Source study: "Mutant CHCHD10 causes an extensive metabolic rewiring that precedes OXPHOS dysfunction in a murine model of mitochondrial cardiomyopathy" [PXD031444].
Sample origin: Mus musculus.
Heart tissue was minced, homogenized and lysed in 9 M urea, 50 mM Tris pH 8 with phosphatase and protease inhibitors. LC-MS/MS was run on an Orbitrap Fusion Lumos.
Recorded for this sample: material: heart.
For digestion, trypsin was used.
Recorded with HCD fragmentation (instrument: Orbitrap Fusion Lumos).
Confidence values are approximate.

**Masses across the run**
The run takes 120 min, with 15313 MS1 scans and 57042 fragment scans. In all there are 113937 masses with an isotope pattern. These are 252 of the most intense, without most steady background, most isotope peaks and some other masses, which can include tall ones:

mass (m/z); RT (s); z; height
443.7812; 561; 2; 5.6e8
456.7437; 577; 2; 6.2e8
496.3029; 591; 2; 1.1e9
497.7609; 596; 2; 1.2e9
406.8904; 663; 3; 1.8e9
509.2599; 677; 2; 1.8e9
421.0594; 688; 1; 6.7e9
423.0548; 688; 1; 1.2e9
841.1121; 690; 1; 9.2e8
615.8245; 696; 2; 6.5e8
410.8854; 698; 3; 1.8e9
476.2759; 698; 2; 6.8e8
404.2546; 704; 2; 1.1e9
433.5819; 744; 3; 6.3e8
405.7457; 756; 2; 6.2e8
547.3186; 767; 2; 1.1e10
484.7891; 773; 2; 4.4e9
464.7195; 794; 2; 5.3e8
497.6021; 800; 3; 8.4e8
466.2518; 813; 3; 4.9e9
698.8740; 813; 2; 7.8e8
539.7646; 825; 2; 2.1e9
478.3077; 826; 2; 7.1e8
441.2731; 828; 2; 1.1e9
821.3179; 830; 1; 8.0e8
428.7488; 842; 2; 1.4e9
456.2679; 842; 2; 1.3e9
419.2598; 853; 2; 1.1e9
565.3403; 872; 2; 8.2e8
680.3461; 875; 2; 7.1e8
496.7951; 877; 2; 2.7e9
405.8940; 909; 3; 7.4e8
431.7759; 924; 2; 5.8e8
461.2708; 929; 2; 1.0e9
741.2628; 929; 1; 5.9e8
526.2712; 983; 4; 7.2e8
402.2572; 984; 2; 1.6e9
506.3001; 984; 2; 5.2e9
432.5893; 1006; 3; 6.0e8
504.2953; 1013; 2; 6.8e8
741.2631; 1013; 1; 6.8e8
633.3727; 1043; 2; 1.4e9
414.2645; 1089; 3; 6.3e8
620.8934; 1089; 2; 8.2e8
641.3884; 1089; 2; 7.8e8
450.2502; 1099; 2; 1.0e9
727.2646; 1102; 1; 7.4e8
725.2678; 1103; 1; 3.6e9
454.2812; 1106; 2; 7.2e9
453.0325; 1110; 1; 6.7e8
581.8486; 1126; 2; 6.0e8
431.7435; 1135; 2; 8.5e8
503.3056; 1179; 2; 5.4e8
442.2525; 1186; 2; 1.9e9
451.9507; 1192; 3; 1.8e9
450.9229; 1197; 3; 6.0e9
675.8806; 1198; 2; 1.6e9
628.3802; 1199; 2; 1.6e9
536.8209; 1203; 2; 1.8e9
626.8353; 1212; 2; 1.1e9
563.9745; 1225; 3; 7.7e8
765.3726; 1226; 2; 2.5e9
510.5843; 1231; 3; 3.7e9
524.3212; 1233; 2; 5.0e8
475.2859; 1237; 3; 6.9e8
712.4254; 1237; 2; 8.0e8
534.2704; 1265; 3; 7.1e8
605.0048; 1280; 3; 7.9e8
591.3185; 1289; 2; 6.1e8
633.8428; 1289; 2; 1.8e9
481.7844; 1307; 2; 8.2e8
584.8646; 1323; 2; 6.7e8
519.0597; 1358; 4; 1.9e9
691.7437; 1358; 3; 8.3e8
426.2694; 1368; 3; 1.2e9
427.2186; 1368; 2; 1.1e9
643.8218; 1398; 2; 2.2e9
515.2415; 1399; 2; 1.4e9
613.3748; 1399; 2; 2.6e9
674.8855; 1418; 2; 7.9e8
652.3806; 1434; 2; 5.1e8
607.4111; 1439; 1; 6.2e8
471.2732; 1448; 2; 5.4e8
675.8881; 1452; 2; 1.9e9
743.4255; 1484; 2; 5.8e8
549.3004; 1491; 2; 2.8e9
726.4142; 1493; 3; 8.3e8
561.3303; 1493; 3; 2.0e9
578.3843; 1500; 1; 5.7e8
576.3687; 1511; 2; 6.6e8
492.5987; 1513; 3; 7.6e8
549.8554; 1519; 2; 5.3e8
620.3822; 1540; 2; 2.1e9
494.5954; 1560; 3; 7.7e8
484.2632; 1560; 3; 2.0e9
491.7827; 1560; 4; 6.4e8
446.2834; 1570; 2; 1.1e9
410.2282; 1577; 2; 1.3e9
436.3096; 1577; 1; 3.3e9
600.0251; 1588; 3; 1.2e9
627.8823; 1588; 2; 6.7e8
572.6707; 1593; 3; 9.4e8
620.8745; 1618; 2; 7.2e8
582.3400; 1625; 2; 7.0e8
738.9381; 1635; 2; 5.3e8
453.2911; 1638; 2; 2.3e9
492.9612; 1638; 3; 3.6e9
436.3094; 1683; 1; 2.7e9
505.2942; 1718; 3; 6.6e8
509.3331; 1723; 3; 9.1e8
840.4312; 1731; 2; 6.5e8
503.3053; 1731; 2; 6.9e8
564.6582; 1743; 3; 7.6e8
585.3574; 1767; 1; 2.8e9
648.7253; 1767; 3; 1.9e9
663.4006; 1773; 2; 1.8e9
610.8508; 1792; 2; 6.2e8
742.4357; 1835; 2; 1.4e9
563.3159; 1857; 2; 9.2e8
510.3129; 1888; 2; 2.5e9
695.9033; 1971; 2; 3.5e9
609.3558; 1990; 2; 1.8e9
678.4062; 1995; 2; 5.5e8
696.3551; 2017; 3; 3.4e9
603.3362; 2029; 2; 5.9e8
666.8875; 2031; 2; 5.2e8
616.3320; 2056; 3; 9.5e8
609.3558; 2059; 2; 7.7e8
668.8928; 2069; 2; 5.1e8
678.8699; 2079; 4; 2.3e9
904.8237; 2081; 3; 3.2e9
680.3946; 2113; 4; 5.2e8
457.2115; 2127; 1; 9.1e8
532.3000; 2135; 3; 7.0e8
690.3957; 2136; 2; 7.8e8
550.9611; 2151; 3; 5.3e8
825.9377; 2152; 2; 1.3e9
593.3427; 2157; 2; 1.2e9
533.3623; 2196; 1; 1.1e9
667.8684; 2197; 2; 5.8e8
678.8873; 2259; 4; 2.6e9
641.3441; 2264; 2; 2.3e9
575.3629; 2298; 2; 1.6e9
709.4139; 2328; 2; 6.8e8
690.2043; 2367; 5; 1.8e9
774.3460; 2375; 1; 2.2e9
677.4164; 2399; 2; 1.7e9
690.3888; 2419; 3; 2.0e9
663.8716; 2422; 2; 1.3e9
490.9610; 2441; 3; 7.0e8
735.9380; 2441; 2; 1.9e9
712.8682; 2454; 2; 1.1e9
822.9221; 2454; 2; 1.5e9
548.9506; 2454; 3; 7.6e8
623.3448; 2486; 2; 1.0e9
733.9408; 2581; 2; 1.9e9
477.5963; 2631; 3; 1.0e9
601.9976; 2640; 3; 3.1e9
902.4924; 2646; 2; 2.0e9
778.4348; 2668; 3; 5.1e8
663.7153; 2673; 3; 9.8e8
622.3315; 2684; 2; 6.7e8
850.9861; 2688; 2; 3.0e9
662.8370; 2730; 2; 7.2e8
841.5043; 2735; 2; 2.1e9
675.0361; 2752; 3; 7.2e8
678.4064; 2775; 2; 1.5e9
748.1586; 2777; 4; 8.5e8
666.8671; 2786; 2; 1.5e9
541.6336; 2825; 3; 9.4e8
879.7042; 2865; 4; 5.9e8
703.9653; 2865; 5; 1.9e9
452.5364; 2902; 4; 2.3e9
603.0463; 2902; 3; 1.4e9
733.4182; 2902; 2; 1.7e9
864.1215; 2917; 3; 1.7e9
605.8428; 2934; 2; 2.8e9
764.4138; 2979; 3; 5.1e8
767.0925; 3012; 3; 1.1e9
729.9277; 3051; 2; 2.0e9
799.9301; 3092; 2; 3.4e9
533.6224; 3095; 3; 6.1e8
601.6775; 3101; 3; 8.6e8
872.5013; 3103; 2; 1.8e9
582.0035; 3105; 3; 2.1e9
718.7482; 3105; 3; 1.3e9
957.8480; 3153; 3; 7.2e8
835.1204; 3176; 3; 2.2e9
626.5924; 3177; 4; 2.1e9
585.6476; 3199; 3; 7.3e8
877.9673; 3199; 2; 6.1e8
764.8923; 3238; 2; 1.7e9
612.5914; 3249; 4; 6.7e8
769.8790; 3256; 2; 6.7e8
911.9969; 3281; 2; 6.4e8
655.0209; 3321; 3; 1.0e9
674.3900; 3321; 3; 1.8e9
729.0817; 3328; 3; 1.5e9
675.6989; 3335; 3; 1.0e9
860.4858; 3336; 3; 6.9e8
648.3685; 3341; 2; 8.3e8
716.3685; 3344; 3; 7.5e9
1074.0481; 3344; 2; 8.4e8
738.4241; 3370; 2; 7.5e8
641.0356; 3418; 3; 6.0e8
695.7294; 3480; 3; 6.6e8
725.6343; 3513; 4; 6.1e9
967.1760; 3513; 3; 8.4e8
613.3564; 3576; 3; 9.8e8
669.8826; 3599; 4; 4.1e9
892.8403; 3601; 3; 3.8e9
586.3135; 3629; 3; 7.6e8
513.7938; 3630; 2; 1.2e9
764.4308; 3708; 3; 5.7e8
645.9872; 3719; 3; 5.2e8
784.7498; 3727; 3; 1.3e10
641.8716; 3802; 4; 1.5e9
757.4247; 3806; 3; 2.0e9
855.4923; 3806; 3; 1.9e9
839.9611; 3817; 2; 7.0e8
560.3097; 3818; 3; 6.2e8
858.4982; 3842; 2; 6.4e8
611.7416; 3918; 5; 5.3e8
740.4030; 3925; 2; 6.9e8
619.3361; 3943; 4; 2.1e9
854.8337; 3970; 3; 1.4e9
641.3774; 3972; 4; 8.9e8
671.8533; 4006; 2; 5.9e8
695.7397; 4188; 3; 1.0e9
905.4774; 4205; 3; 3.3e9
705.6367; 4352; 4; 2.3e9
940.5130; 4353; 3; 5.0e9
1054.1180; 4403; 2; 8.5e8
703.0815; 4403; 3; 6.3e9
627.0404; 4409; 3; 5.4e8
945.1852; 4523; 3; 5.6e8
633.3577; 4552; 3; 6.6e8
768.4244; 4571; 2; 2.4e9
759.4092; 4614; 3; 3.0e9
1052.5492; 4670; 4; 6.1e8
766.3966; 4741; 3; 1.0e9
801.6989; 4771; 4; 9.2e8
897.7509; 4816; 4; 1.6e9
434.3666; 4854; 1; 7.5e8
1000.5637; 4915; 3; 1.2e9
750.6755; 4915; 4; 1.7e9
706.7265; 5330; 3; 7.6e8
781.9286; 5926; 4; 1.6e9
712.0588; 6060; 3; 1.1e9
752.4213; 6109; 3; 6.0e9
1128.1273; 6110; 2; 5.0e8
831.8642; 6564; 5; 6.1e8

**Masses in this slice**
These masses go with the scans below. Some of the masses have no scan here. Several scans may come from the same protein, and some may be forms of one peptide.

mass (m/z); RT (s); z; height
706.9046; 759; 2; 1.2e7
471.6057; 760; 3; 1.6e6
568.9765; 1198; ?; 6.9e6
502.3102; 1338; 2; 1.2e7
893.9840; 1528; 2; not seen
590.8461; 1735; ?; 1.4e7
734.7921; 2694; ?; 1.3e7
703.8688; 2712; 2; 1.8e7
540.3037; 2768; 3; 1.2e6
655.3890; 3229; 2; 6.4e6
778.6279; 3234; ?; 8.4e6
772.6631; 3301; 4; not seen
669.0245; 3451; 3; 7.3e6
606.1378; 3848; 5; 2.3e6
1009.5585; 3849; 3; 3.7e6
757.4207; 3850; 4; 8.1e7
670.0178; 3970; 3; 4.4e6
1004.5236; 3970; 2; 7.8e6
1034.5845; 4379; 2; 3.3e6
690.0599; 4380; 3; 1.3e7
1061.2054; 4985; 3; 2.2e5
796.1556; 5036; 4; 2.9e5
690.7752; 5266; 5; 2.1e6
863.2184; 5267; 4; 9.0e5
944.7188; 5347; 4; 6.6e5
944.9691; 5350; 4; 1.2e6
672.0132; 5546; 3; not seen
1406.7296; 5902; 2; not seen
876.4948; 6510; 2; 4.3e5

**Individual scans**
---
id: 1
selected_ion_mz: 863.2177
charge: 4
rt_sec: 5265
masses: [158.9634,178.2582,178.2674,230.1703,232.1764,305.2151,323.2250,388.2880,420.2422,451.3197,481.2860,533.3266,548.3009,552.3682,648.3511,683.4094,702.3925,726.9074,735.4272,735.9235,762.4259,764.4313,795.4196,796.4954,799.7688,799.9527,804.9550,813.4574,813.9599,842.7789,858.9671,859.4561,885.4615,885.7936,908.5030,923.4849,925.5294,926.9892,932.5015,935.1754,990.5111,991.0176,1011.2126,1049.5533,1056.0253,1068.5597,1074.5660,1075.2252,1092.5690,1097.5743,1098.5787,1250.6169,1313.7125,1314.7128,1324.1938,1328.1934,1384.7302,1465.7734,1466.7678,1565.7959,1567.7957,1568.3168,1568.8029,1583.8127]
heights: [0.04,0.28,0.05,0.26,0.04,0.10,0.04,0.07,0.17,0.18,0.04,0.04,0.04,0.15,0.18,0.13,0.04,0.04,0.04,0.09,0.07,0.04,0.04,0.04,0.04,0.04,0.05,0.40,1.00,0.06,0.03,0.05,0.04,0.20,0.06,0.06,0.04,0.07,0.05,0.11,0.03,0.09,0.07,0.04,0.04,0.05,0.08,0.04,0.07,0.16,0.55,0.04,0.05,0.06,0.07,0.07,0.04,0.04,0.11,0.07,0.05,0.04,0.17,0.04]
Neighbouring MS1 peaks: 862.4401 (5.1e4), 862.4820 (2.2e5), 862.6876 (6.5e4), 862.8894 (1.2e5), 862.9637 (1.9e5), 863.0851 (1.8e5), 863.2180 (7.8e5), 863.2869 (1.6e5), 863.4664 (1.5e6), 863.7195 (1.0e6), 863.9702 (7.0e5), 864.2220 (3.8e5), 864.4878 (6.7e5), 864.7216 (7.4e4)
Top candidate: [+304.2071]-DIDFLK[+304.2071]EEEHDRFLEEIMTK[+304.2071] (very high, 99%)
Source protein: Inosine-5'-monophosphate dehydrogenase 2 (Impdh2, P24547)
Matched peaks: 648.3511 -> b3, 451.3197 -> y1, 420.2422 -> b1, 552.3682 -> y2, 683.4094 -> y3, 305.2151 -> cleaved tag, 991.0176 -> y13++, 735.9235 -> y9++, 1314.7128 -> y8, 908.5030 -> b5, 1068.5597 -> b12++, 726.9074 -> b7-NH3++, 735.4272 -> b7++, 885.4615 -> b16+++, 925.5294 -> y5, 796.4954 -> y4, 533.3266 -> b2, 795.4196 -> b4, 799.9527 -> b8++, 858.9671 -> precursor-NH3++++, 990.5111 -> b11++

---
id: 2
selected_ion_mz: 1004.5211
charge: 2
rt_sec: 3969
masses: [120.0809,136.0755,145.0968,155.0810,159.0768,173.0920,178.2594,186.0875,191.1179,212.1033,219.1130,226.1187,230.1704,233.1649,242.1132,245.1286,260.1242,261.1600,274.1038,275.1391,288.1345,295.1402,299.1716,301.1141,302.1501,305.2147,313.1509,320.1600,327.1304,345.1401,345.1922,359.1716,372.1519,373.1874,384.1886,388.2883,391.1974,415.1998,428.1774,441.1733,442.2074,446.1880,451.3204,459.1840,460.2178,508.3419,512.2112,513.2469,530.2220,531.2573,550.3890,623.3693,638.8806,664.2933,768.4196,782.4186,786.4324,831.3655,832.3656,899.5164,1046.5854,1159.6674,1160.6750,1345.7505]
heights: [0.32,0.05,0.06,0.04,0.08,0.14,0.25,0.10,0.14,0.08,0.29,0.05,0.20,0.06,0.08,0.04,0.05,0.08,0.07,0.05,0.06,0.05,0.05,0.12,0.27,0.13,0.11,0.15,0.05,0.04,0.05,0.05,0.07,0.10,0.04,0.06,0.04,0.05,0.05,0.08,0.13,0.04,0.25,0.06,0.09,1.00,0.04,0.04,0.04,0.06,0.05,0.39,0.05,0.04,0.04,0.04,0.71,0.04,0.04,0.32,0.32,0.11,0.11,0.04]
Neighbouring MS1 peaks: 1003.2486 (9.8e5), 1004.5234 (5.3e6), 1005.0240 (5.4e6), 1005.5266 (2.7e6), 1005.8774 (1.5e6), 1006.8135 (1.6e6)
Top candidate: FATASADGQIFIYDGK[+304.2071] (very high, 99%)
Source protein: WD repeat-containing protein 1 (Wdr1, O88342)
Matched peaks: 508.3419 -> y2, 786.4324 -> y4, 623.3693 -> y3, 899.5164 -> y5, 120.0809 -> immonium F, 1046.5854 -> y6, 219.1130 -> b2, 302.1501 -> b3-H2O, 451.3204 -> y1, 320.1600 -> b3, 173.0920 -> internal-AT, 191.1179 -> a2, 305.2147 -> cleaved tag, 301.1141 -> internal-DGQ, 1160.6750 -> y7 13C, 1159.6674 -> y7, 186.0875 -> internal-GQ, 373.1874 -> b4-H2O, 460.2178 -> b5-H2O, 261.1600 -> internal-IF, 242.1132 -> internal-TAS-H2O, 159.0768 -> internal-AS, 274.1038 -> internal-SAD, 372.1519 -> internal-ADGQ, 233.1649 -> internal-IF-CO, 145.0968 -> internal-AT-CO, 531.2573 -> b6-H2O, 260.1242 -> internal-TAS, 136.0755 -> immonium Y, 299.1716 -> internal-GQI, 391.1974 -> b4, 155.0810 -> internal-AT-H2O, 832.3656 -> b9-H2O 13C, 664.2933 -> b7, 831.3655 -> b9-H2O, 768.4196 -> y4-H2O, 345.1401 -> internal-ASAD

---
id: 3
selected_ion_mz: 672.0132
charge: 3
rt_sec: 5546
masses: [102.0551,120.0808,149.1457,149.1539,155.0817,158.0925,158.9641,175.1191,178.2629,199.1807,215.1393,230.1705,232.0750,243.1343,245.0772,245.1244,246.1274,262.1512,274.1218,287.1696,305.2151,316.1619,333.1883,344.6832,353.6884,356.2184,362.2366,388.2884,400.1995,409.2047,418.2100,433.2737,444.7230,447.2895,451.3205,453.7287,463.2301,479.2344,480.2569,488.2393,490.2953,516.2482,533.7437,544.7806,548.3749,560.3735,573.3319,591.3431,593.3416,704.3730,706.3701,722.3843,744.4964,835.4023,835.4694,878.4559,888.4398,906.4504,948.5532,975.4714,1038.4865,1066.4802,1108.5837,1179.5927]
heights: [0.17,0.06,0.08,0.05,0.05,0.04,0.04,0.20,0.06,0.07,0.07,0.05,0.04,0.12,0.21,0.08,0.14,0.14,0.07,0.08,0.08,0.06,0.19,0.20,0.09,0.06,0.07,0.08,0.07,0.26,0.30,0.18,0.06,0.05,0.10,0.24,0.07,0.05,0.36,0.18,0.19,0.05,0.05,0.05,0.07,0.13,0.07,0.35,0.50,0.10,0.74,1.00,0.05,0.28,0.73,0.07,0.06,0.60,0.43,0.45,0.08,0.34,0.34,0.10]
Top candidate: [+304.2071]-GAGTDEAC[+57.0215]LIEIFASR (very high, 99%)
Source protein: Annexin A11 (Anxa11, P97384)
Matched peaks: 722.3843 -> y6, 706.3701 -> b5, 835.4694 -> y7, 906.4504 -> b7, 593.3416 -> y5, 948.5532 -> y8, 480.2569 -> y4, 591.3431 -> b4, 1066.4802 -> b8, 1108.5837 -> y9, 245.0772 -> internal-DE, 175.1191 -> y1, 490.2953 -> b3, 333.1883 -> y3, 433.2737 -> b2, 102.0551 -> immonium E, 262.1512 -> y2, 246.1274 -> internal-C[+57.0215]L-CO, 243.1343 -> internal-IE, 704.3730 -> y6-H2O, 305.2151 -> cleaved tag, 245.1244 -> y2-NH3, 1038.4865 -> a8, 215.1393 -> internal-IE-CO, 362.2366 -> b1, 573.3319 -> b4-H2O, 463.2301 -> y4-NH3, 878.4559 -> a7, 274.1218 -> internal-C[+57.0215]L, 316.1619 -> y3-NH3, 356.2184 -> internal-LIE, 888.4398 -> b7-H2O, 120.0808 -> immonium F, 516.2482 -> internal-C[+57.0215]LIE, 158.0925 -> y1-NH3, 232.0750 -> internal-AC[+57.0215]

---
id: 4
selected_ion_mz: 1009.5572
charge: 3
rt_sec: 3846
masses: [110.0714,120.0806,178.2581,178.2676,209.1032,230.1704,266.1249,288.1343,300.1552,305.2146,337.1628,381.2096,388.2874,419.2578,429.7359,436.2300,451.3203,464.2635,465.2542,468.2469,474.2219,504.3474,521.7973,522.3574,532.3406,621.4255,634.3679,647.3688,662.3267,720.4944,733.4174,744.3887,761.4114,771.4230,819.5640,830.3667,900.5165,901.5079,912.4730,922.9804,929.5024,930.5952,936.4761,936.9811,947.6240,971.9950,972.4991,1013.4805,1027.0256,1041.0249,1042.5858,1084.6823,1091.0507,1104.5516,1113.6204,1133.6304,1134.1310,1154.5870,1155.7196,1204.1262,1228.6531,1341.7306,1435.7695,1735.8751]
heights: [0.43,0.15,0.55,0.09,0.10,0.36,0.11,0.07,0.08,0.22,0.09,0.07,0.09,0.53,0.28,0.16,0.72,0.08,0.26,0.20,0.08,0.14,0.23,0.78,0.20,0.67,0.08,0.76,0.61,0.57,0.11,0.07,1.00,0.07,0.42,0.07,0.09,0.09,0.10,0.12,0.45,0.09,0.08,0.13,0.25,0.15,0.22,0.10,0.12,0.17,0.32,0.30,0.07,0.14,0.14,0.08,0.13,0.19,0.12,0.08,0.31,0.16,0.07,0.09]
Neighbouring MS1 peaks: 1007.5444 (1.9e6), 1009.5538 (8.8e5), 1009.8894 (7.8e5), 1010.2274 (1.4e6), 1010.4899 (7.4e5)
Top candidate: [+304.2071]-NIDNPAIADIYTEHAHQVVVAK[+304.2071] (very high, 99%)
Source protein: WD repeat-containing protein 1 (Wdr1, O88342)
Matched peaks: 761.4114 -> b4, 522.3574 -> y2, 647.3688 -> b3, 451.3203 -> y1, 621.4255 -> y3, 720.4944 -> y4, 419.2578 -> b1, 929.5024 -> b6, 110.0714 -> immonium H, 819.5640 -> y5, 1042.5858 -> b7, 1228.6531 -> b9, 1084.6823 -> y7, 947.6240 -> y6, 305.2146 -> cleaved tag, 972.4991 -> b15++ 13C, 468.2469 -> internal-PAIAD, 532.3406 -> b2, 436.2300 -> internal-AHQV, 1341.7306 -> b10, 971.9950 -> b15++, 1113.6204 -> b8, 504.3474 -> a2, 1104.5516 -> b17++, 1134.1310 -> y18++ 13C, 936.9811 -> b14++ 13C, 1155.7196 -> y8, 733.4174 -> a4, 266.1249 -> internal-HQ, 209.1032 -> internal-HA, 912.4730 -> b6-NH3, 337.1628 -> internal-AHQ, 901.5079 -> a6, 930.5952 -> y6-NH3, 300.1552 -> internal-IAD, 464.2635 -> internal-HQVV, 474.2219 -> internal-HAHQ, 936.4761 -> b14++, 1133.6304 -> y18++, 744.3887 -> b4-NH3

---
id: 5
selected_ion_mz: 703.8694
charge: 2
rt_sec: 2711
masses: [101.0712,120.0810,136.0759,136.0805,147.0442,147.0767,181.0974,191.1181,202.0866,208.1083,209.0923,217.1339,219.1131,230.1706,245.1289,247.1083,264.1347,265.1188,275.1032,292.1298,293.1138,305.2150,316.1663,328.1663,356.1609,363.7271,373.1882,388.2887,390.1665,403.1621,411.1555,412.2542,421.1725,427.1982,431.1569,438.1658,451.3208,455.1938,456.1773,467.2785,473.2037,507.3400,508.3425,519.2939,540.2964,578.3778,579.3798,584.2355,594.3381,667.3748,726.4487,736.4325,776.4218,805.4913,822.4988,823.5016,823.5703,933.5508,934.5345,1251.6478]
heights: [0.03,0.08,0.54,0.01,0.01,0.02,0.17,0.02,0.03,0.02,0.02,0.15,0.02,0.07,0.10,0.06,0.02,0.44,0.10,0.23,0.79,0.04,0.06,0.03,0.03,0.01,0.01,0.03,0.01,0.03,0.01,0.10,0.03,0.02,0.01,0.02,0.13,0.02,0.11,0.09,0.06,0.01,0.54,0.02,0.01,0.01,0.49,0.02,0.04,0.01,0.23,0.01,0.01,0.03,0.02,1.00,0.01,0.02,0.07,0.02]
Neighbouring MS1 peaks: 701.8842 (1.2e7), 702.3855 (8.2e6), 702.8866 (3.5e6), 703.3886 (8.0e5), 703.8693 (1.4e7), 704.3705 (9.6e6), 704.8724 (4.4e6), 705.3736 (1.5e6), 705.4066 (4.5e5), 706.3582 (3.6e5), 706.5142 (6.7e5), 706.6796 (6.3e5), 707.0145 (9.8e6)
Top candidate: YEYQPFAGK[+304.2071] (very high, 99%)
Source protein: WD repeat-containing protein 1 (Wdr1, O88342)
Matched peaks: 823.5016 -> y5, 293.1138 -> b2, 136.0759 -> immonium Y, 508.3425 -> y2, 579.3798 -> y3, 265.1188 -> a2, 292.1298 -> internal-YQ, 726.4487 -> y4, 217.1339 -> internal-PF-CO, 451.3208 -> y1, 456.1773 -> b3, 245.1289 -> internal-PF, 412.2542 -> y5++, 275.1032 -> b2-H2O, 120.0810 -> immonium F, 934.5345 -> y6-NH3, 316.1663 -> internal-PFA, 305.2150 -> cleaved tag, 403.1621 -> internal-EYQ-H2O, 101.0712 -> immonium Q, 421.1725 -> internal-EYQ, 219.1131 -> internal-FA, 438.1658 -> b3-H2O, 191.1181 -> internal-FA-CO, 264.1347 -> internal-YQ-CO, 584.2355 -> b4, 373.1882 -> internal-QPF, 363.7271 -> y4++

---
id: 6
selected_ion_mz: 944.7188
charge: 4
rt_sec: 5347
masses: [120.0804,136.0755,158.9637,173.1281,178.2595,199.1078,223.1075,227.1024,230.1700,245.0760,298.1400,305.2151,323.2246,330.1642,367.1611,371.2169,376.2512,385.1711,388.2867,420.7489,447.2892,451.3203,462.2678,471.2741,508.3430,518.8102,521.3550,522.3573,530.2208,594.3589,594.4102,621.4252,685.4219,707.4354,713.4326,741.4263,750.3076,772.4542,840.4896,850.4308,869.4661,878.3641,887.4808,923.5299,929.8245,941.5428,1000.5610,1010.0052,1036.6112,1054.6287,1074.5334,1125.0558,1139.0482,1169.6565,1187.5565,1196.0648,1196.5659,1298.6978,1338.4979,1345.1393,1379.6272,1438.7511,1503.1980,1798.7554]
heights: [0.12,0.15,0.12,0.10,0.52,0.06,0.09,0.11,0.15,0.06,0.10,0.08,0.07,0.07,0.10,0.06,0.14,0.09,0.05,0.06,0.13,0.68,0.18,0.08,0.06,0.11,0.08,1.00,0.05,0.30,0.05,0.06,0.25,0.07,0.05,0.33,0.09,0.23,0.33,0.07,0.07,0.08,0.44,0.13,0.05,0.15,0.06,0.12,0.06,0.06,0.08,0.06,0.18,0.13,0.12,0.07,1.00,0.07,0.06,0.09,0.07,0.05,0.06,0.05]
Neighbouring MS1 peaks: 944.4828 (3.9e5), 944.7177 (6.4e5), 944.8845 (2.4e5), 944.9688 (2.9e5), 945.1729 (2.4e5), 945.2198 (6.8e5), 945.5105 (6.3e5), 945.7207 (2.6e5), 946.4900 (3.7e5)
Top candidate: [+304.2071]-AAFFVTLDESEQGYREEDPEASIDSYAK[+304.2071] (very high, 99%)
Source protein: Carnitine O-palmitoyltransferase 1, liver isoform (Cpt1a, P97742)
Matched peaks: 522.3573 -> y2, 1196.5659 -> b18++, 451.3203 -> y1, 887.4808 -> y5, 741.4263 -> b4, 840.4896 -> b5, 594.3589 -> b3, 685.4219 -> y3, 772.4542 -> y4, 1139.0482 -> b17++, 136.0755 -> immonium Y, 941.5428 -> b6, 376.2512 -> b1, 923.5299 -> b6-H2O, 1169.6565 -> b8, 447.2892 -> b2, 1187.5565 -> b18-H2O++, 1010.0052 -> b15++, 120.0804 -> immonium F, 227.1024 -> internal-PE, 298.1400 -> internal-PEA, 385.1711 -> internal-PEAS, 1345.1393 -> b21++, 1074.5334 -> b16++, 305.2151 -> cleaved tag, 1196.0648 -> y18++, 869.4661 -> y5-H2O, 1298.6978 -> b9, 330.1642 -> internal-TLD, 1036.6112 -> b7-H2O, 199.1078 -> internal-PE-CO, 245.0760 -> internal-DE, 1054.6287 -> b7, 1000.5610 -> y6, 530.2208 -> internal-REED, 713.4326 -> a4

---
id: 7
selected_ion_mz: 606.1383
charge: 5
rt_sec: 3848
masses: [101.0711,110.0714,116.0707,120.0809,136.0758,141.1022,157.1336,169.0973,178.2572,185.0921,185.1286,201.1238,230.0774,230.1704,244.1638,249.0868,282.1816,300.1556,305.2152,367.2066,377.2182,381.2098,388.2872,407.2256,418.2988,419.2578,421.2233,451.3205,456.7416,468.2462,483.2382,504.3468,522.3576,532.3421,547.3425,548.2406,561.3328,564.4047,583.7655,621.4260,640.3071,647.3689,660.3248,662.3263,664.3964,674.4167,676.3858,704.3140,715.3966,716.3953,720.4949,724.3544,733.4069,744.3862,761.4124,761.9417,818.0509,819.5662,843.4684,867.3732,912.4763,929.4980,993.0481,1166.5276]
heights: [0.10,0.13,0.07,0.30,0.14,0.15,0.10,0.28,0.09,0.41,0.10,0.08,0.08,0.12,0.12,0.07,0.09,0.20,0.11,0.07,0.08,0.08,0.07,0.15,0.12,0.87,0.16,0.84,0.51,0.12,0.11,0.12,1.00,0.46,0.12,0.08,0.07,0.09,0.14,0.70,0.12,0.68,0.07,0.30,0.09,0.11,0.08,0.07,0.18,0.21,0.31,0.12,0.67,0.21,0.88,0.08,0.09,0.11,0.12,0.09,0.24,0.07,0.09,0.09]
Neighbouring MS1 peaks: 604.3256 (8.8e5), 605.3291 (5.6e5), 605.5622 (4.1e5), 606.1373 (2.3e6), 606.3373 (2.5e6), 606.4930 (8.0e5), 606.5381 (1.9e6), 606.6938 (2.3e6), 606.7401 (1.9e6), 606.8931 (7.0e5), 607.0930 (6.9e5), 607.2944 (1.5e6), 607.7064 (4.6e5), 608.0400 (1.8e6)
Same neutral mass as scan 4, at another charge and at about the same time. The peaks in common include scan 4's b3, b4, b6, y1, y2, y3, y4 and y5.
Top candidate: [+304.2071]-NIDNPAIADIYTEHAHQVVVAK[+304.2071] (very high, 99%)
Source protein: WD repeat-containing protein 1 (Wdr1, O88342)
Matched peaks: 522.3576 -> y2, 761.4124 -> b4, 419.2578 -> b1, 451.3205 -> y1, 621.4260 -> y3, 647.3689 -> b3, 532.3421 -> b2, 720.4949 -> y4, 169.0973 -> internal-PA, 912.4763 -> b6-NH3, 744.3862 -> b4-NH3, 300.1556 -> internal-IAD, 141.1022 -> internal-PA-CO, 136.0758 -> immonium Y, 110.0714 -> immonium H, 468.2462 -> internal-PAIAD, 504.3468 -> a2, 843.4684 -> y12++, 819.5662 -> y5, 305.2152 -> cleaved tag, 101.0711 -> immonium Q, 185.1286 -> internal-AI, 157.1336 -> internal-AI-CO, 993.0481 -> y15++, 282.1816 -> internal-PAI, 761.9417 -> y11++, 230.0774 -> internal-DN, 929.4980 -> b6

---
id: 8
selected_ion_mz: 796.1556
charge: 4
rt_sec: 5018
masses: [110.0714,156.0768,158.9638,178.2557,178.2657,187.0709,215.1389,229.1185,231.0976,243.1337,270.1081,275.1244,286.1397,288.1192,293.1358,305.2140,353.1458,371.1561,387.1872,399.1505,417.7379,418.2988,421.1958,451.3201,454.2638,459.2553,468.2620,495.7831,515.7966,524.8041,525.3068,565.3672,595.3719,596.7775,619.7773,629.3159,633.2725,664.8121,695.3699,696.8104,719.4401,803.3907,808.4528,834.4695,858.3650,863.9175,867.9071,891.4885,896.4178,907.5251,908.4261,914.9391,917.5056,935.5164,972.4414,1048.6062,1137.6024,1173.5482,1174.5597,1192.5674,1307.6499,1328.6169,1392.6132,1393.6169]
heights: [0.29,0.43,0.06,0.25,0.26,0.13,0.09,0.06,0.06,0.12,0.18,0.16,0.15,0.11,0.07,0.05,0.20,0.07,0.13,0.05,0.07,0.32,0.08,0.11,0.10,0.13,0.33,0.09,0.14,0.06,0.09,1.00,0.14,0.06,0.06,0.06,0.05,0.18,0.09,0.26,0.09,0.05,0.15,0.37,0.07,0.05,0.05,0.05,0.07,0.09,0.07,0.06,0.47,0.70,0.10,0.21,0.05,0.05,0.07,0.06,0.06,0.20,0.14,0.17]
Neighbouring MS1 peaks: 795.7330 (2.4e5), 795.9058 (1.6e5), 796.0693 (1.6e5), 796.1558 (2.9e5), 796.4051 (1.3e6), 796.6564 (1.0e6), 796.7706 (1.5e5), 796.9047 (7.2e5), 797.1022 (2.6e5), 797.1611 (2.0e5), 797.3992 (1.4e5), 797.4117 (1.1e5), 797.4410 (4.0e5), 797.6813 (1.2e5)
Top candidate: [+304.2071]-IFPGDTILETGEVIPPM[+15.9949]RDFPDQHH (high, 90%)
Source protein: NADH dehydrogenase [ubiquinone] 1 beta subcomplex subunit 6 (Ndufb6, Q3UIU2)
Matched peaks: 565.3672 -> b2, 935.5164 -> b6, 917.5056 -> b6-H2O, 156.0768 -> y1, 834.4695 -> b5, 418.2988 -> b1, 110.0714 -> immonium H, 696.8104 -> y11++, 1048.6062 -> b7, 1328.6169 -> y11-CH4SO, 270.1081 -> internal-PGD, 664.8121 -> y11-CH4SO++, 1393.6169 -> y11 13C, 275.1244 -> y2-H2O, 286.1397 -> internal-GEV, 1392.6132 -> y11, 387.1872 -> internal-GDTI, 187.0709 -> internal-GE, 243.1337 -> internal-LE, 288.1192 -> internal-ETG, 215.1389 -> internal-TI, 719.4401 -> b4, 421.1958 -> y3, 371.1561 -> internal-PGDT, 293.1358 -> y2, 231.0976 -> internal-ET, 229.1185 -> internal-EV, 633.2725 -> y5, 305.2140 -> cleaved tag
Probable second peptide in the scan: [+304.2071]-GADFLVTEVENGGSLGSK[+304.2071]/3 at m/z 796.77, with 451.3201 -> y1, 595.3719 -> y3, 695.3699 -> b4, 808.4528 -> b5, 907.5251 -> b6

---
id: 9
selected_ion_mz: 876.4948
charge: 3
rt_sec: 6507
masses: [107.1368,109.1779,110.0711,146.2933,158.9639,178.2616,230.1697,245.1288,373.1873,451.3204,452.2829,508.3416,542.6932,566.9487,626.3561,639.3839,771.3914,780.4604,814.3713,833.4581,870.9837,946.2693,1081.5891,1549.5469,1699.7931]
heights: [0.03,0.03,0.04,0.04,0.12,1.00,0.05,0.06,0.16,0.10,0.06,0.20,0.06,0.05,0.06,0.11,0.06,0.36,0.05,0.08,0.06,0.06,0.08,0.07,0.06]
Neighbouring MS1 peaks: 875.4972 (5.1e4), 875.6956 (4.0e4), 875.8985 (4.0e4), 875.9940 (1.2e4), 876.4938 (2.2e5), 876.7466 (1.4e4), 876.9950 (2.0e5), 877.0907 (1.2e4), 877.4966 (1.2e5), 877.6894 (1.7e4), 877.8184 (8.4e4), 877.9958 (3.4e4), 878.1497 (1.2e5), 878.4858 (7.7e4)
Top candidate: no reliable match

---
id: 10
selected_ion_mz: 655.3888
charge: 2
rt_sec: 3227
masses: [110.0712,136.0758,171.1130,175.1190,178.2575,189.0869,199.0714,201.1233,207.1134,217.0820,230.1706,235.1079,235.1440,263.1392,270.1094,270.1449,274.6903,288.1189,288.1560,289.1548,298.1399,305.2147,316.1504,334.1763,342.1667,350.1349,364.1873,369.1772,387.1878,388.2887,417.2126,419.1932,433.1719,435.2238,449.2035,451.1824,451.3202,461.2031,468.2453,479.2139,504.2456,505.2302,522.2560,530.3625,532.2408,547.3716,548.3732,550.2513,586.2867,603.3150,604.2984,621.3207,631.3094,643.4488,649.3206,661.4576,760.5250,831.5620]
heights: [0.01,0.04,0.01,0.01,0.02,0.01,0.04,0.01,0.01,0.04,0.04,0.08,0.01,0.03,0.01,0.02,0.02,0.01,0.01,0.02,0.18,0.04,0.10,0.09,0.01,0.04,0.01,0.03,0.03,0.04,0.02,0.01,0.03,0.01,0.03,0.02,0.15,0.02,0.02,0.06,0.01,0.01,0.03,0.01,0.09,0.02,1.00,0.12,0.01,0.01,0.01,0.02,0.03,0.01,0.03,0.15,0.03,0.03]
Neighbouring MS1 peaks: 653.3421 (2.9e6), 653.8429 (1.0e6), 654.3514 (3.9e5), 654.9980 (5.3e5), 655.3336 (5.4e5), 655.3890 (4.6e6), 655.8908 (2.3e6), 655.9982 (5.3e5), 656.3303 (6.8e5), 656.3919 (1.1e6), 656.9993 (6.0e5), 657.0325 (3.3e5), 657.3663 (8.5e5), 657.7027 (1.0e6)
Top candidate: DTVYAVIPK[+304.2071] (very high, 99%)
Source protein: ATP synthase mitochondrial F1 complex assembly factor 1 (Atpaf1, Q811I0)
Matched peaks: 548.3732 -> y2, 298.1399 -> b3-H2O, 451.3202 -> y1, 661.4576 -> y3, 550.2513 -> b5, 316.1504 -> b3, 532.2408 -> b5-H2O, 334.1763 -> internal-VYA, 235.1079 -> internal-YA, 479.2139 -> b4, 136.0758 -> immonium Y, 217.0820 -> b2, 199.0714 -> b2-H2O, 305.2147 -> cleaved tag, 631.3094 -> b6-H2O, 760.5250 -> y4, 649.3206 -> b6, 263.1392 -> internal-VY, 831.5620 -> y5, 522.2560 -> a5, 621.3207 -> a6, 461.2031 -> b4-H2O, 201.1233 -> internal-TV, 207.1134 -> internal-YA-CO, 643.4488 -> y3-H2O, 235.1440 -> internal-VY-CO, 364.1873 -> internal-TVY, 189.0869 -> a2, 435.2238 -> internal-TVYA, 530.3625 -> y2-H2O, 171.1130 -> internal-AV, 288.1560 -> a3

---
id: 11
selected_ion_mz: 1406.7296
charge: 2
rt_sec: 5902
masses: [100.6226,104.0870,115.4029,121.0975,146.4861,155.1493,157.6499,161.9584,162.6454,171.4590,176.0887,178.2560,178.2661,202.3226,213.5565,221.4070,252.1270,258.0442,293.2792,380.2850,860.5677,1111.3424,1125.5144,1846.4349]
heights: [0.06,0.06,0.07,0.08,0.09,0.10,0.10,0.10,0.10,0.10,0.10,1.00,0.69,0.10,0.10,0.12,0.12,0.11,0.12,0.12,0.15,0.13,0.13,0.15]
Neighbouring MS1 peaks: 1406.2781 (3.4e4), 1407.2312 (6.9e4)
Top candidate: no peptide assigned

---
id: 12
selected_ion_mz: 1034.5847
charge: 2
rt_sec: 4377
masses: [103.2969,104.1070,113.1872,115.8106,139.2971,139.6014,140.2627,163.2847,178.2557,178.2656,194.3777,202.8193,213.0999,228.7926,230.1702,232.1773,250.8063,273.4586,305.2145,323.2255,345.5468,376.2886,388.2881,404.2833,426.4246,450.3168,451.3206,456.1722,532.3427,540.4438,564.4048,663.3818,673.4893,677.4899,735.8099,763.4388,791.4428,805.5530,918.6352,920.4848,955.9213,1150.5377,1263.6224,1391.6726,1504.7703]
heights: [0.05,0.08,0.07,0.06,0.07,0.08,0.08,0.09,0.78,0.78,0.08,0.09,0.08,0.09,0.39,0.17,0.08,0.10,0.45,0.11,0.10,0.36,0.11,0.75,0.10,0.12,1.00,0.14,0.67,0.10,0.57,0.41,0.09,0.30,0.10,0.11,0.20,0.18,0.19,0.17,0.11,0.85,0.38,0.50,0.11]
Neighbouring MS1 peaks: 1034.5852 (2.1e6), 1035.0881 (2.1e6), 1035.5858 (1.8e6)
Top candidate: [+304.2071]-VQMQEDDIQLLK[+304.2071] (very high, 99%)
Source protein: Echinoderm microtubule-associated protein-like 1 (Eml1, Q05BC3)
Matched peaks: 451.3206 -> y1, 1150.5377 -> b7, 404.2833 -> b1, 532.3427 -> b2, 564.4048 -> y2, 1391.6726 -> b9, 305.2145 -> cleaved tag, 663.3818 -> b3, 1263.6224 -> b8, 376.2886 -> a1, 677.4899 -> y3, 791.4428 -> b4, 918.6352 -> y5, 805.5530 -> y4, 920.4848 -> b5, 1504.7703 -> b10

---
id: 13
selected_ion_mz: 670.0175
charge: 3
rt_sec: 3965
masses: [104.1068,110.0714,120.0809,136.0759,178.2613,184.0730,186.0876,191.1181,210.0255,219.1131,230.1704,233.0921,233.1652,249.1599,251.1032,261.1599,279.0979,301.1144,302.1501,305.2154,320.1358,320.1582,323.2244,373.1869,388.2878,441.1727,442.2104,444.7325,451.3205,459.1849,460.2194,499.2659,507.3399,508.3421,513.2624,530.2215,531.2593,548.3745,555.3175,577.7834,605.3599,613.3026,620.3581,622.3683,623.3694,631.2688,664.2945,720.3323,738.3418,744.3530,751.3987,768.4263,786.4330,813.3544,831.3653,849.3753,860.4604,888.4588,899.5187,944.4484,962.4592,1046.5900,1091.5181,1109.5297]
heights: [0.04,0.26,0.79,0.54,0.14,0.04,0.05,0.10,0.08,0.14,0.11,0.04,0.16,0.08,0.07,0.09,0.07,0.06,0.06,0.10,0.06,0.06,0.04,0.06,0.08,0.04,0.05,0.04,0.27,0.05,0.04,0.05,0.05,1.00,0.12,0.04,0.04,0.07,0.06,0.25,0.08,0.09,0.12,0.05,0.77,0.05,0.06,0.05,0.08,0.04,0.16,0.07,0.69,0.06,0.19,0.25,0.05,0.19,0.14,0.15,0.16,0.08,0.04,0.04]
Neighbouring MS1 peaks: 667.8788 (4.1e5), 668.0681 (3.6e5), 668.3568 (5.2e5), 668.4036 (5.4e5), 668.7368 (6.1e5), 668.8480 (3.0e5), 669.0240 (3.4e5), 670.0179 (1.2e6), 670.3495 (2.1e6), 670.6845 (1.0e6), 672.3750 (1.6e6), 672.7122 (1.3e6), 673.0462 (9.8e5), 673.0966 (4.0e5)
Same neutral mass as scan 2, in a different charge state and at about the same time. Recurring here: that scan's b3, b7, y1, y2, y3, y4, y5 and y6.
Top candidate: FATASADGQIFIYDGK[+304.2071] (very high, 99%)
Source protein: WD repeat-containing protein 1 (Wdr1, O88342)
Matched peaks: 508.3421 -> y2, 120.0809 -> immonium F, 623.3694 -> y3, 786.4330 -> y4, 136.0759 -> immonium Y, 451.3205 -> y1, 849.3753 -> b9, 831.3653 -> b9-H2O, 233.1652 -> internal-IF-CO, 962.4592 -> b10, 944.4484 -> b10-H2O, 899.5187 -> y5, 219.1131 -> b2, 305.2154 -> cleaved tag, 191.1181 -> a2, 261.1599 -> internal-IF, 1046.5900 -> y6, 605.3599 -> y3-H2O, 279.0979 -> internal-YD, 251.1032 -> internal-YD-CO, 768.4263 -> y4-H2O, 320.1582 -> b3, 373.1869 -> b4-H2O, 301.1144 -> internal-DGQ, 302.1501 -> b3-H2O, 664.2945 -> b7, 186.0876 -> internal-GQ, 531.2593 -> b6-H2O, 1091.5181 -> b11-H2O, 1109.5297 -> b11, 460.2194 -> b5-H2O

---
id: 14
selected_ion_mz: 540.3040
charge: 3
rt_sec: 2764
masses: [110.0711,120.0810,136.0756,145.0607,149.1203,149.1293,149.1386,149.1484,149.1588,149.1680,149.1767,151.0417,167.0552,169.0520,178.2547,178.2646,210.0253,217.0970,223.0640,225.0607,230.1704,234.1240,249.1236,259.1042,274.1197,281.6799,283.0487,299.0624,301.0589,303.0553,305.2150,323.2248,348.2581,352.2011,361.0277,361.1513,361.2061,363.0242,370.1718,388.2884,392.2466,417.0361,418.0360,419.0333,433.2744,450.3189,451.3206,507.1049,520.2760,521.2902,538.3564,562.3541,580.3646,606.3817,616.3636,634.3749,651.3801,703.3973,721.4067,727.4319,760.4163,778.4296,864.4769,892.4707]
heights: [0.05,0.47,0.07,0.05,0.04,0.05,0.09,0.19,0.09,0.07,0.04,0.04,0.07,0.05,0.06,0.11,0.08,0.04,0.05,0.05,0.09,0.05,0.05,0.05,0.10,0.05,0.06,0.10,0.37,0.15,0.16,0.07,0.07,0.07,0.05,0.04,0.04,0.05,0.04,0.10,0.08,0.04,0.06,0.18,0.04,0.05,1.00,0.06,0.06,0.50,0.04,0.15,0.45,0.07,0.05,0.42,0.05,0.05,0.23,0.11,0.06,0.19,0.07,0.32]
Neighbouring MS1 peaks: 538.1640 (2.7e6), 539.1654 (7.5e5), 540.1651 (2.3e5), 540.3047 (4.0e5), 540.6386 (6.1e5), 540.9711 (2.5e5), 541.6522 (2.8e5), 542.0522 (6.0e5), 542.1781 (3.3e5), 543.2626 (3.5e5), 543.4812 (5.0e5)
Top candidate: [+304.2071]-SELSGNFEK[+304.2071] (very high, 99%)
Source protein: Annexin A11 (Anxa11, P97384)
Matched peaks: 451.3206 -> y1, 521.2902 -> b2, 120.0810 -> immonium F, 580.3646 -> y2, 634.3749 -> b3, 892.4707 -> b6, 721.4067 -> b4, 778.4296 -> b5, 305.2150 -> cleaved tag, 562.3541 -> y2-H2O, 727.4319 -> y3, 392.2466 -> b1, 606.3817 -> a3, 864.4769 -> a6, 760.4163 -> b5-H2O, 281.6799 -> y2-H2O++, 616.3636 -> b3-H2O, 703.3973 -> b4-H2O, 259.1042 -> internal-SGN, 145.0607 -> internal-SG

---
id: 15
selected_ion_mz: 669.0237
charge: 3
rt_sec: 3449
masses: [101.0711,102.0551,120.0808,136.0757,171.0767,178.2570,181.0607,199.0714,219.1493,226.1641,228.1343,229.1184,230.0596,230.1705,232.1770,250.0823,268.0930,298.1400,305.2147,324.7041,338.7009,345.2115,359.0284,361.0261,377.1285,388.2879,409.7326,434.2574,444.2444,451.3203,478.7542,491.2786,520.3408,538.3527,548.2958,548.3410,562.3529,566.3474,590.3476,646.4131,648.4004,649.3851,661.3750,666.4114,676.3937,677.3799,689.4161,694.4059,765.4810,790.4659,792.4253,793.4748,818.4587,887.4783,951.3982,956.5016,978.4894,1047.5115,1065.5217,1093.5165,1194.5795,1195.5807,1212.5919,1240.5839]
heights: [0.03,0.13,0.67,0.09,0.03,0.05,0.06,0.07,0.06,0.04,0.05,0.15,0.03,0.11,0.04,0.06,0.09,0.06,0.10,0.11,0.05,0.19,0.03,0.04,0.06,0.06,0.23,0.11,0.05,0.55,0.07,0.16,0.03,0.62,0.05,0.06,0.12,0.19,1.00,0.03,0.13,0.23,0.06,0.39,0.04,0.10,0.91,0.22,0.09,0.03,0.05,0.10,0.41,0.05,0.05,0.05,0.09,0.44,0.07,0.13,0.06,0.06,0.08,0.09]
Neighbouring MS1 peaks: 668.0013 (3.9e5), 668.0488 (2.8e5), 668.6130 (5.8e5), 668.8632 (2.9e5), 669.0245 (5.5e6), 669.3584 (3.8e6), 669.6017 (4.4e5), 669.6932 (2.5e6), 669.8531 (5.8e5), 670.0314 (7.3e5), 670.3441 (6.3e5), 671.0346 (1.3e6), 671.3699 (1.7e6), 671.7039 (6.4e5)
Top candidate: unidentified

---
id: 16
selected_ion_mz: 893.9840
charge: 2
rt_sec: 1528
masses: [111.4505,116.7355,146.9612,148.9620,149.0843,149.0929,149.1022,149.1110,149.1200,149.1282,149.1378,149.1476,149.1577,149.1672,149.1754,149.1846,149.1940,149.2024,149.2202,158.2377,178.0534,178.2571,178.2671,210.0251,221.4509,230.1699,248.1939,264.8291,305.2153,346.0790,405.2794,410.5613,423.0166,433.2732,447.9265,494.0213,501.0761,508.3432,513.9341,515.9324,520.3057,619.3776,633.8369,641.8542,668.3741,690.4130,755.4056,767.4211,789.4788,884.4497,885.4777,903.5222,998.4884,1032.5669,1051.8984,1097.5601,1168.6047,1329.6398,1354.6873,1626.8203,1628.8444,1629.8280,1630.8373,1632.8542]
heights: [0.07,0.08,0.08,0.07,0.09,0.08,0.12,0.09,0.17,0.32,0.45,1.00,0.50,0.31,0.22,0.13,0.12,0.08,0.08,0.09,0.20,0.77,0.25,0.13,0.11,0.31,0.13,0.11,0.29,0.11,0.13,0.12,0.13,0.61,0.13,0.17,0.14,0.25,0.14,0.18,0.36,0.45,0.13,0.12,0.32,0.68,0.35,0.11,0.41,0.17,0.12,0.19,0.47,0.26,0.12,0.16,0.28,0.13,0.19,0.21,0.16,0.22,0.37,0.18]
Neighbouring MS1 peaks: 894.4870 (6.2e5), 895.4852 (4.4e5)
Top candidate: [+304.2071]-QSVAVNESC[+57.0215]GK[+304.2071] (very high, 99%)
Source protein: Zyxin (Zyx, Q62523)
Matched peaks: 690.4130 -> b4, 433.2732 -> b1, 998.4884 -> y6, 619.3776 -> b3, 789.4788 -> b5, 520.3057 -> b2, 755.4056 -> y4, 668.3741 -> y3, 305.2153 -> cleaved tag, 1168.6047 -> y8, 1032.5669 -> b7, 508.3432 -> y2, 903.5222 -> b6, 1354.6873 -> y10, 884.4497 -> y5, 1097.5601 -> y7, 405.2794 -> a1, 885.4777 -> precursor-NH3++

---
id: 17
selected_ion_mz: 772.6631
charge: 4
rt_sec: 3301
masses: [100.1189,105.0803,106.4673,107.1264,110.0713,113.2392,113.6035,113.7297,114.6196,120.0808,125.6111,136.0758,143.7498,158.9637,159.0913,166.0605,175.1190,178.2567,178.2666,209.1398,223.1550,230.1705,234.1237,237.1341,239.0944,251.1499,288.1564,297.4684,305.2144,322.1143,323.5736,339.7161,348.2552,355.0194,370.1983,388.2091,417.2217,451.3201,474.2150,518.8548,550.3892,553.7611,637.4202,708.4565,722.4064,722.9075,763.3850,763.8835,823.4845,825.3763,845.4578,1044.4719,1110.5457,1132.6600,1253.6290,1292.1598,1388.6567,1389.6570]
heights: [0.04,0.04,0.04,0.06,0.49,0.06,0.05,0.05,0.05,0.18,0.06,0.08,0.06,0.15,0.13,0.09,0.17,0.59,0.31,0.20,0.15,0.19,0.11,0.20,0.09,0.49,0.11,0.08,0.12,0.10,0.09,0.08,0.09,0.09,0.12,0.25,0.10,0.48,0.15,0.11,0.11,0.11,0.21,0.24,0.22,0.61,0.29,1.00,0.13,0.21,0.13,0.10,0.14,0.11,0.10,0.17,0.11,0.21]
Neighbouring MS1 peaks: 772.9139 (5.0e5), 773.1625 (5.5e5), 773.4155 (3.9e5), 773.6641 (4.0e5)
Top candidate: LHHVSSLAWLDEHTLVTTSHDASVK[+304.2071] (high, 90%)
Source protein: WD repeat-containing protein 1 (Wdr1, O88342)
Matched peaks: 722.9075 -> y11-NH3++, 251.1499 -> b2, 110.0713 -> immonium H, 451.3201 -> y1, 763.3850 -> b13++, 388.2091 -> b3, 708.4565 -> y4, 722.4064 -> y11-H2O++, 637.4202 -> y3, 237.1341 -> internal-HV, 209.1398 -> internal-HV-CO, 223.1550 -> a2, 823.4845 -> y5, 159.0913 -> immonium W, 845.4578 -> b8, 305.2144 -> cleaved tag, 370.1983 -> b3-H2O, 288.1564 -> internal-SSL, 550.3892 -> y2

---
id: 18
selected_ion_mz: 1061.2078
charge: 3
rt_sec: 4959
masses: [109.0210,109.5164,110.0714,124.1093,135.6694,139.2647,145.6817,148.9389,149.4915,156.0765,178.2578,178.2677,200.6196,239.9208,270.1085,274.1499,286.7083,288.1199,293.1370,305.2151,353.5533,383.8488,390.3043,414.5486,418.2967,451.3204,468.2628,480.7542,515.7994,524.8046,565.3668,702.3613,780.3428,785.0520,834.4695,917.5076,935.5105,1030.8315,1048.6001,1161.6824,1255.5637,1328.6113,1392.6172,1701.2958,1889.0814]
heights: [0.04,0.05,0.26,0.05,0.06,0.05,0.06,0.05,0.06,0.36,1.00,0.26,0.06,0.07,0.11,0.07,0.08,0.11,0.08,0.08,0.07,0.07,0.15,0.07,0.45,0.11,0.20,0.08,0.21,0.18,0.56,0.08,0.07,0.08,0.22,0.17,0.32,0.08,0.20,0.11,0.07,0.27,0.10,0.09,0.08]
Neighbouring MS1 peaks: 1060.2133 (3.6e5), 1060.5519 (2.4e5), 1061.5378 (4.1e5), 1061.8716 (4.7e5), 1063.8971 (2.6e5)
Same neutral mass as scan 8, in a different charge state. Recurring here: that scan's b1, b2, b5, b6, b7, y1, y2 and y11.
Top candidate: [+304.2071]-IFPGDTILETGEVIPPM[+15.9949]RDFPDQHH (high, 90%)
Source protein: NADH dehydrogenase [ubiquinone] 1 beta subcomplex subunit 6 (Ndufb6, Q3UIU2)
Matched peaks: 565.3668 -> b2, 418.2967 -> b1, 156.0765 -> y1, 935.5105 -> b6, 1328.6113 -> y11-CH4SO, 110.0714 -> immonium H, 834.4695 -> b5, 1048.6001 -> b7, 917.5076 -> b6-H2O, 390.3043 -> a1, 1161.6824 -> b8, 288.1199 -> internal-ETG, 270.1085 -> internal-PGD, 1392.6172 -> y11, 293.1370 -> y2, 305.2151 -> cleaved tag, 780.3428 -> y6

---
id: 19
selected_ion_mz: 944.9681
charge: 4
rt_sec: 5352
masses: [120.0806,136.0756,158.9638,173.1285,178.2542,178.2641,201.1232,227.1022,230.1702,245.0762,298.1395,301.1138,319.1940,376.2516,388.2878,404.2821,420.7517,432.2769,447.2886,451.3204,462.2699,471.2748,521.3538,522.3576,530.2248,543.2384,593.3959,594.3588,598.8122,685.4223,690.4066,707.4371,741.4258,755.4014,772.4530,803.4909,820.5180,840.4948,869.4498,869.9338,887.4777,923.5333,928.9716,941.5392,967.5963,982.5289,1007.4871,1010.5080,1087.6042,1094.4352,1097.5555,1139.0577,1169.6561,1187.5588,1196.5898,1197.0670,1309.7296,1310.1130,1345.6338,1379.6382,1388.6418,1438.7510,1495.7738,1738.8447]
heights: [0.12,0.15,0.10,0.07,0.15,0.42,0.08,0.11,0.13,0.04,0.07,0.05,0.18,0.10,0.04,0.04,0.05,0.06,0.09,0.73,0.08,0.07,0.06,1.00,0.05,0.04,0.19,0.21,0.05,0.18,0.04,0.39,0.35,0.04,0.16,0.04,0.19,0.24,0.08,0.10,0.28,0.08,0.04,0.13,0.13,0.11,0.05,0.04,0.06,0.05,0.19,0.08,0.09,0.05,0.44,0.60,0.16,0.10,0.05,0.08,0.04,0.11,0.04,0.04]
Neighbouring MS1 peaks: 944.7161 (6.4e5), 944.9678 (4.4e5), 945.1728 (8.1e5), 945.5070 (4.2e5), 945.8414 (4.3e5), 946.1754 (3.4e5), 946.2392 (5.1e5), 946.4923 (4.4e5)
Relative to scan 6, this peptide measures about 1.00 Da heavier. Shared peaks include that scan's b5, b6, b8, y1, y2, y3, y4 and y5. Shifted by that mass, divided by the ion's charge: scan 6's b15++ to 1010.5080, b18++ to 1197.0670, b21++ to 1345.6338.
Top candidate: [+304.2071]-AAFFVTLDESEQ[+0.9840]GYREEDPEASIDSYAK[+304.2071] (moderate, 65%); or [+304.2071]-AAFFVTLDESEQGYREEDPEASIDSYAK[+304.2071] picked at isotope +1 (very low, 25%)
Source protein: Carnitine O-palmitoyltransferase 1, liver isoform (Cpt1a, P97742)
Matched peaks (best match): 522.3576 -> y2, 451.3204 -> y1, 1197.0670 -> b18++, 741.4258 -> b4, 887.4777 -> y5, 840.4948 -> b5, 594.3588 -> b3, 685.4223 -> y3, 772.4530 -> y4, 136.0756 -> immonium Y, 941.5392 -> b6, 120.0806 -> immonium F, 227.1022 -> internal-PE, 376.2516 -> b1, 1310.1130 -> b20++, 1169.6561 -> b8, 447.2886 -> b2, 923.5333 -> b6-H2O, 201.1232 -> internal-VT, 298.1395 -> internal-PEA, 173.1285 -> internal-VT-CO, 1087.6042 -> y7, 530.2248 -> internal-REED, 1187.5588 -> y18-H2O++, 1345.6338 -> b21++, 1010.5080 -> b15++, 245.0762 -> internal-DE

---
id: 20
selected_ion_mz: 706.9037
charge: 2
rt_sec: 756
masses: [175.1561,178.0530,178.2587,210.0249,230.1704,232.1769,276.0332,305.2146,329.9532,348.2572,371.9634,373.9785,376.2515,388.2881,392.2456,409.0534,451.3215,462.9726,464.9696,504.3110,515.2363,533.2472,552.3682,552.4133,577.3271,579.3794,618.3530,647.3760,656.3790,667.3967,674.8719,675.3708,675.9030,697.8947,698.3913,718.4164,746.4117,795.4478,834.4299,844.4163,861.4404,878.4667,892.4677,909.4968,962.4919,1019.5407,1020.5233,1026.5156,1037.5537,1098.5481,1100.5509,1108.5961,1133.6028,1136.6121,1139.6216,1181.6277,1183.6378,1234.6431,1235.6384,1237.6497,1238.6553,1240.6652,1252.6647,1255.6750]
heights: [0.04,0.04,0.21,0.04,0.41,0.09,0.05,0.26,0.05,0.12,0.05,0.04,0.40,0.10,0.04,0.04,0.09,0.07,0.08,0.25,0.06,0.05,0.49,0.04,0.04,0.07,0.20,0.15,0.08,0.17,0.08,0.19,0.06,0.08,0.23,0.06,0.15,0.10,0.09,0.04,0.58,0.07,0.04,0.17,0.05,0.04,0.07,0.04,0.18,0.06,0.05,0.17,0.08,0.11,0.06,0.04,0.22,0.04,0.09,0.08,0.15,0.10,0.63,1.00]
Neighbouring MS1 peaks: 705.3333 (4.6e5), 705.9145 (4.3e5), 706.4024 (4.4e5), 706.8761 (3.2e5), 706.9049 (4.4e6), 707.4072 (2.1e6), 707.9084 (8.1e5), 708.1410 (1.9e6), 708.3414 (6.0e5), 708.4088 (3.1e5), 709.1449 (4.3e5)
Top candidate: [+304.2071]-AQNQDK[+304.2071]T (very high, 99%)
Source protein: ATP synthase mitochondrial F1 complex assembly factor 1 (Atpaf1, Q811I0)
Matched peaks: 861.4404 -> b5, 552.3682 -> y2, 376.2515 -> b1, 305.2146 -> cleaved tag, 504.3110 -> b2, 698.3913 -> precursor-NH3++, 618.3530 -> b3, 1037.5537 -> y6, 909.4968 -> y5, 667.3967 -> y3, 647.3760 -> b6++, 746.4117 -> b4, 348.2572 -> a1, 795.4478 -> y4, 697.8947 -> precursor-H2O++, 1020.5233 -> y6-NH3, 718.4164 -> a4, 1019.5407 -> y6-H2O, 844.4163 -> b5-NH3, 892.4677 -> y5-NH3

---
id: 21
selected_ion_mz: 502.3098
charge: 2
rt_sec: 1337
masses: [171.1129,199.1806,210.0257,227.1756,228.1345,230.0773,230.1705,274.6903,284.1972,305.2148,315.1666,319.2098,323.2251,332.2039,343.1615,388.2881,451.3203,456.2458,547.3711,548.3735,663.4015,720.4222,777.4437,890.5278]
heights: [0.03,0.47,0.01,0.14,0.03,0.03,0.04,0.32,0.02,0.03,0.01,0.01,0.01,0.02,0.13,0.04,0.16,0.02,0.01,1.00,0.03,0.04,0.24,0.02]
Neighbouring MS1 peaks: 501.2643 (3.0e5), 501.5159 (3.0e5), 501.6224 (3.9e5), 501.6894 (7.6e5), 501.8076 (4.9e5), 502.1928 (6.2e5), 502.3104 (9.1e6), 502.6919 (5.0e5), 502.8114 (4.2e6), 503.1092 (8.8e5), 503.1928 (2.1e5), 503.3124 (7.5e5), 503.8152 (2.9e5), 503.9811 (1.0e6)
Top candidate: ILGGDPK[+304.2071] (very high, 99%)
Source protein: WD repeat-containing protein 1 (Wdr1, O88342)
Matched peaks: 548.3735 -> y2, 199.1806 -> a2, 777.4437 -> y5, 451.3203 -> y1, 227.1756 -> b2, 343.1615 -> internal-LGGD, 720.4222 -> y4, 305.2148 -> cleaved tag, 228.1345 -> internal-LGG, 171.1129 -> internal-LG, 663.4015 -> y3, 230.0773 -> internal-GGD, 284.1972 -> b3, 456.2458 -> b5, 890.5278 -> y6

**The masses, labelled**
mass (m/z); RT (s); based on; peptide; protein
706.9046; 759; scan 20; [+304.2071]-AQNQDK[+304.2071]T; Atpaf1
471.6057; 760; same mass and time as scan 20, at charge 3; [+304.2071]-AQNQDK[+304.2071]T; Atpaf1
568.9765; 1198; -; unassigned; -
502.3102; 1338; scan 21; ILGGDPK[+304.2071]; Wdr1
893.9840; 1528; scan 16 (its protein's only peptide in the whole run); [+304.2071]-QSVAVNESC[+57.0215]GK[+304.2071]; Zyx (rests on one peptide)
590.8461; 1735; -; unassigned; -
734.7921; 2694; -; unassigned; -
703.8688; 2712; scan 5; YEYQPFAGK[+304.2071]; Wdr1
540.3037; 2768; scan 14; [+304.2071]-SELSGNFEK[+304.2071]; Anxa11
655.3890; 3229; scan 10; DTVYAVIPK[+304.2071]; Atpaf1
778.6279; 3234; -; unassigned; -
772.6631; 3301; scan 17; LHHVSSLAWLDEHTLVTTSHDASVK[+304.2071]; Wdr1
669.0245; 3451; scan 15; unassigned; -
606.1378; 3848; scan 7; [+304.2071]-NIDNPAIADIYTEHAHQVVVAK[+304.2071]; Wdr1
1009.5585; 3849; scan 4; [+304.2071]-NIDNPAIADIYTEHAHQVVVAK[+304.2071]; Wdr1
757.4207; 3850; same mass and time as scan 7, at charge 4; [+304.2071]-NIDNPAIADIYTEHAHQVVVAK[+304.2071]; Wdr1
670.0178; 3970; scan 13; FATASADGQIFIYDGK[+304.2071]; Wdr1
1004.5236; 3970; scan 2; FATASADGQIFIYDGK[+304.2071]; Wdr1
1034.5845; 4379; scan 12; [+304.2071]-VQMQEDDIQLLK[+304.2071]; Eml1
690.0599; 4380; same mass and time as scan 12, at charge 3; [+304.2071]-VQMQEDDIQLLK[+304.2071]; Eml1
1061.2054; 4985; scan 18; [+304.2071]-IFPGDTILETGEVIPPM[+15.9949]RDFPDQHH; Ndufb6
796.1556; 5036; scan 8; [+304.2071]-IFPGDTILETGEVIPPM[+15.9949]RDFPDQHH; Ndufb6
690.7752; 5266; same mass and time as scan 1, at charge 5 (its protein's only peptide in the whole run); [+304.2071]-DIDFLK[+304.2071]EEEHDRFLEEIMTK[+304.2071]; Impdh2 (rests on one peptide)
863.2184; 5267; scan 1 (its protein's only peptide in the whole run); [+304.2071]-DIDFLK[+304.2071]EEEHDRFLEEIMTK[+304.2071]; Impdh2 (rests on one peptide)
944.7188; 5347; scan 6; [+304.2071]-AAFFVTLDESEQGYREEDPEASIDSYAK[+304.2071]; Cpt1a
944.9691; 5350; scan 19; [+304.2071]-AAFFVTLDESEQ[+0.9840]GYREEDPEASIDSYAK[+304.2071] (uncertain); Cpt1a
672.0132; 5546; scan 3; [+304.2071]-GAGTDEAC[+57.0215]LIEIFASR; Anxa11
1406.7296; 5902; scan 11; unassigned; -
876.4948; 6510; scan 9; unassigned; -

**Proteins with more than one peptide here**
- Scans 2, 4, 5, 7, 13, 17 and 21: 5 peptides of WD repeat-containing protein 1 (Wdr1, O88342). These scans cover residues 22-28, 44-65, 96-104, 204-219 and 576-600 of its 606 residues.
- Scans 3 and 14: 2 peptides of Annexin A11 (Anxa11, P97384). These scans cover residues 254-262 and 285-300 of its 503 residues.
- Scans 10 and 20: 2 peptides of ATP synthase mitochondrial F1 complex assembly factor 1 (Atpaf1, Q811I0). These scans cover residues 169-177 and 318-324 of its 324 residues.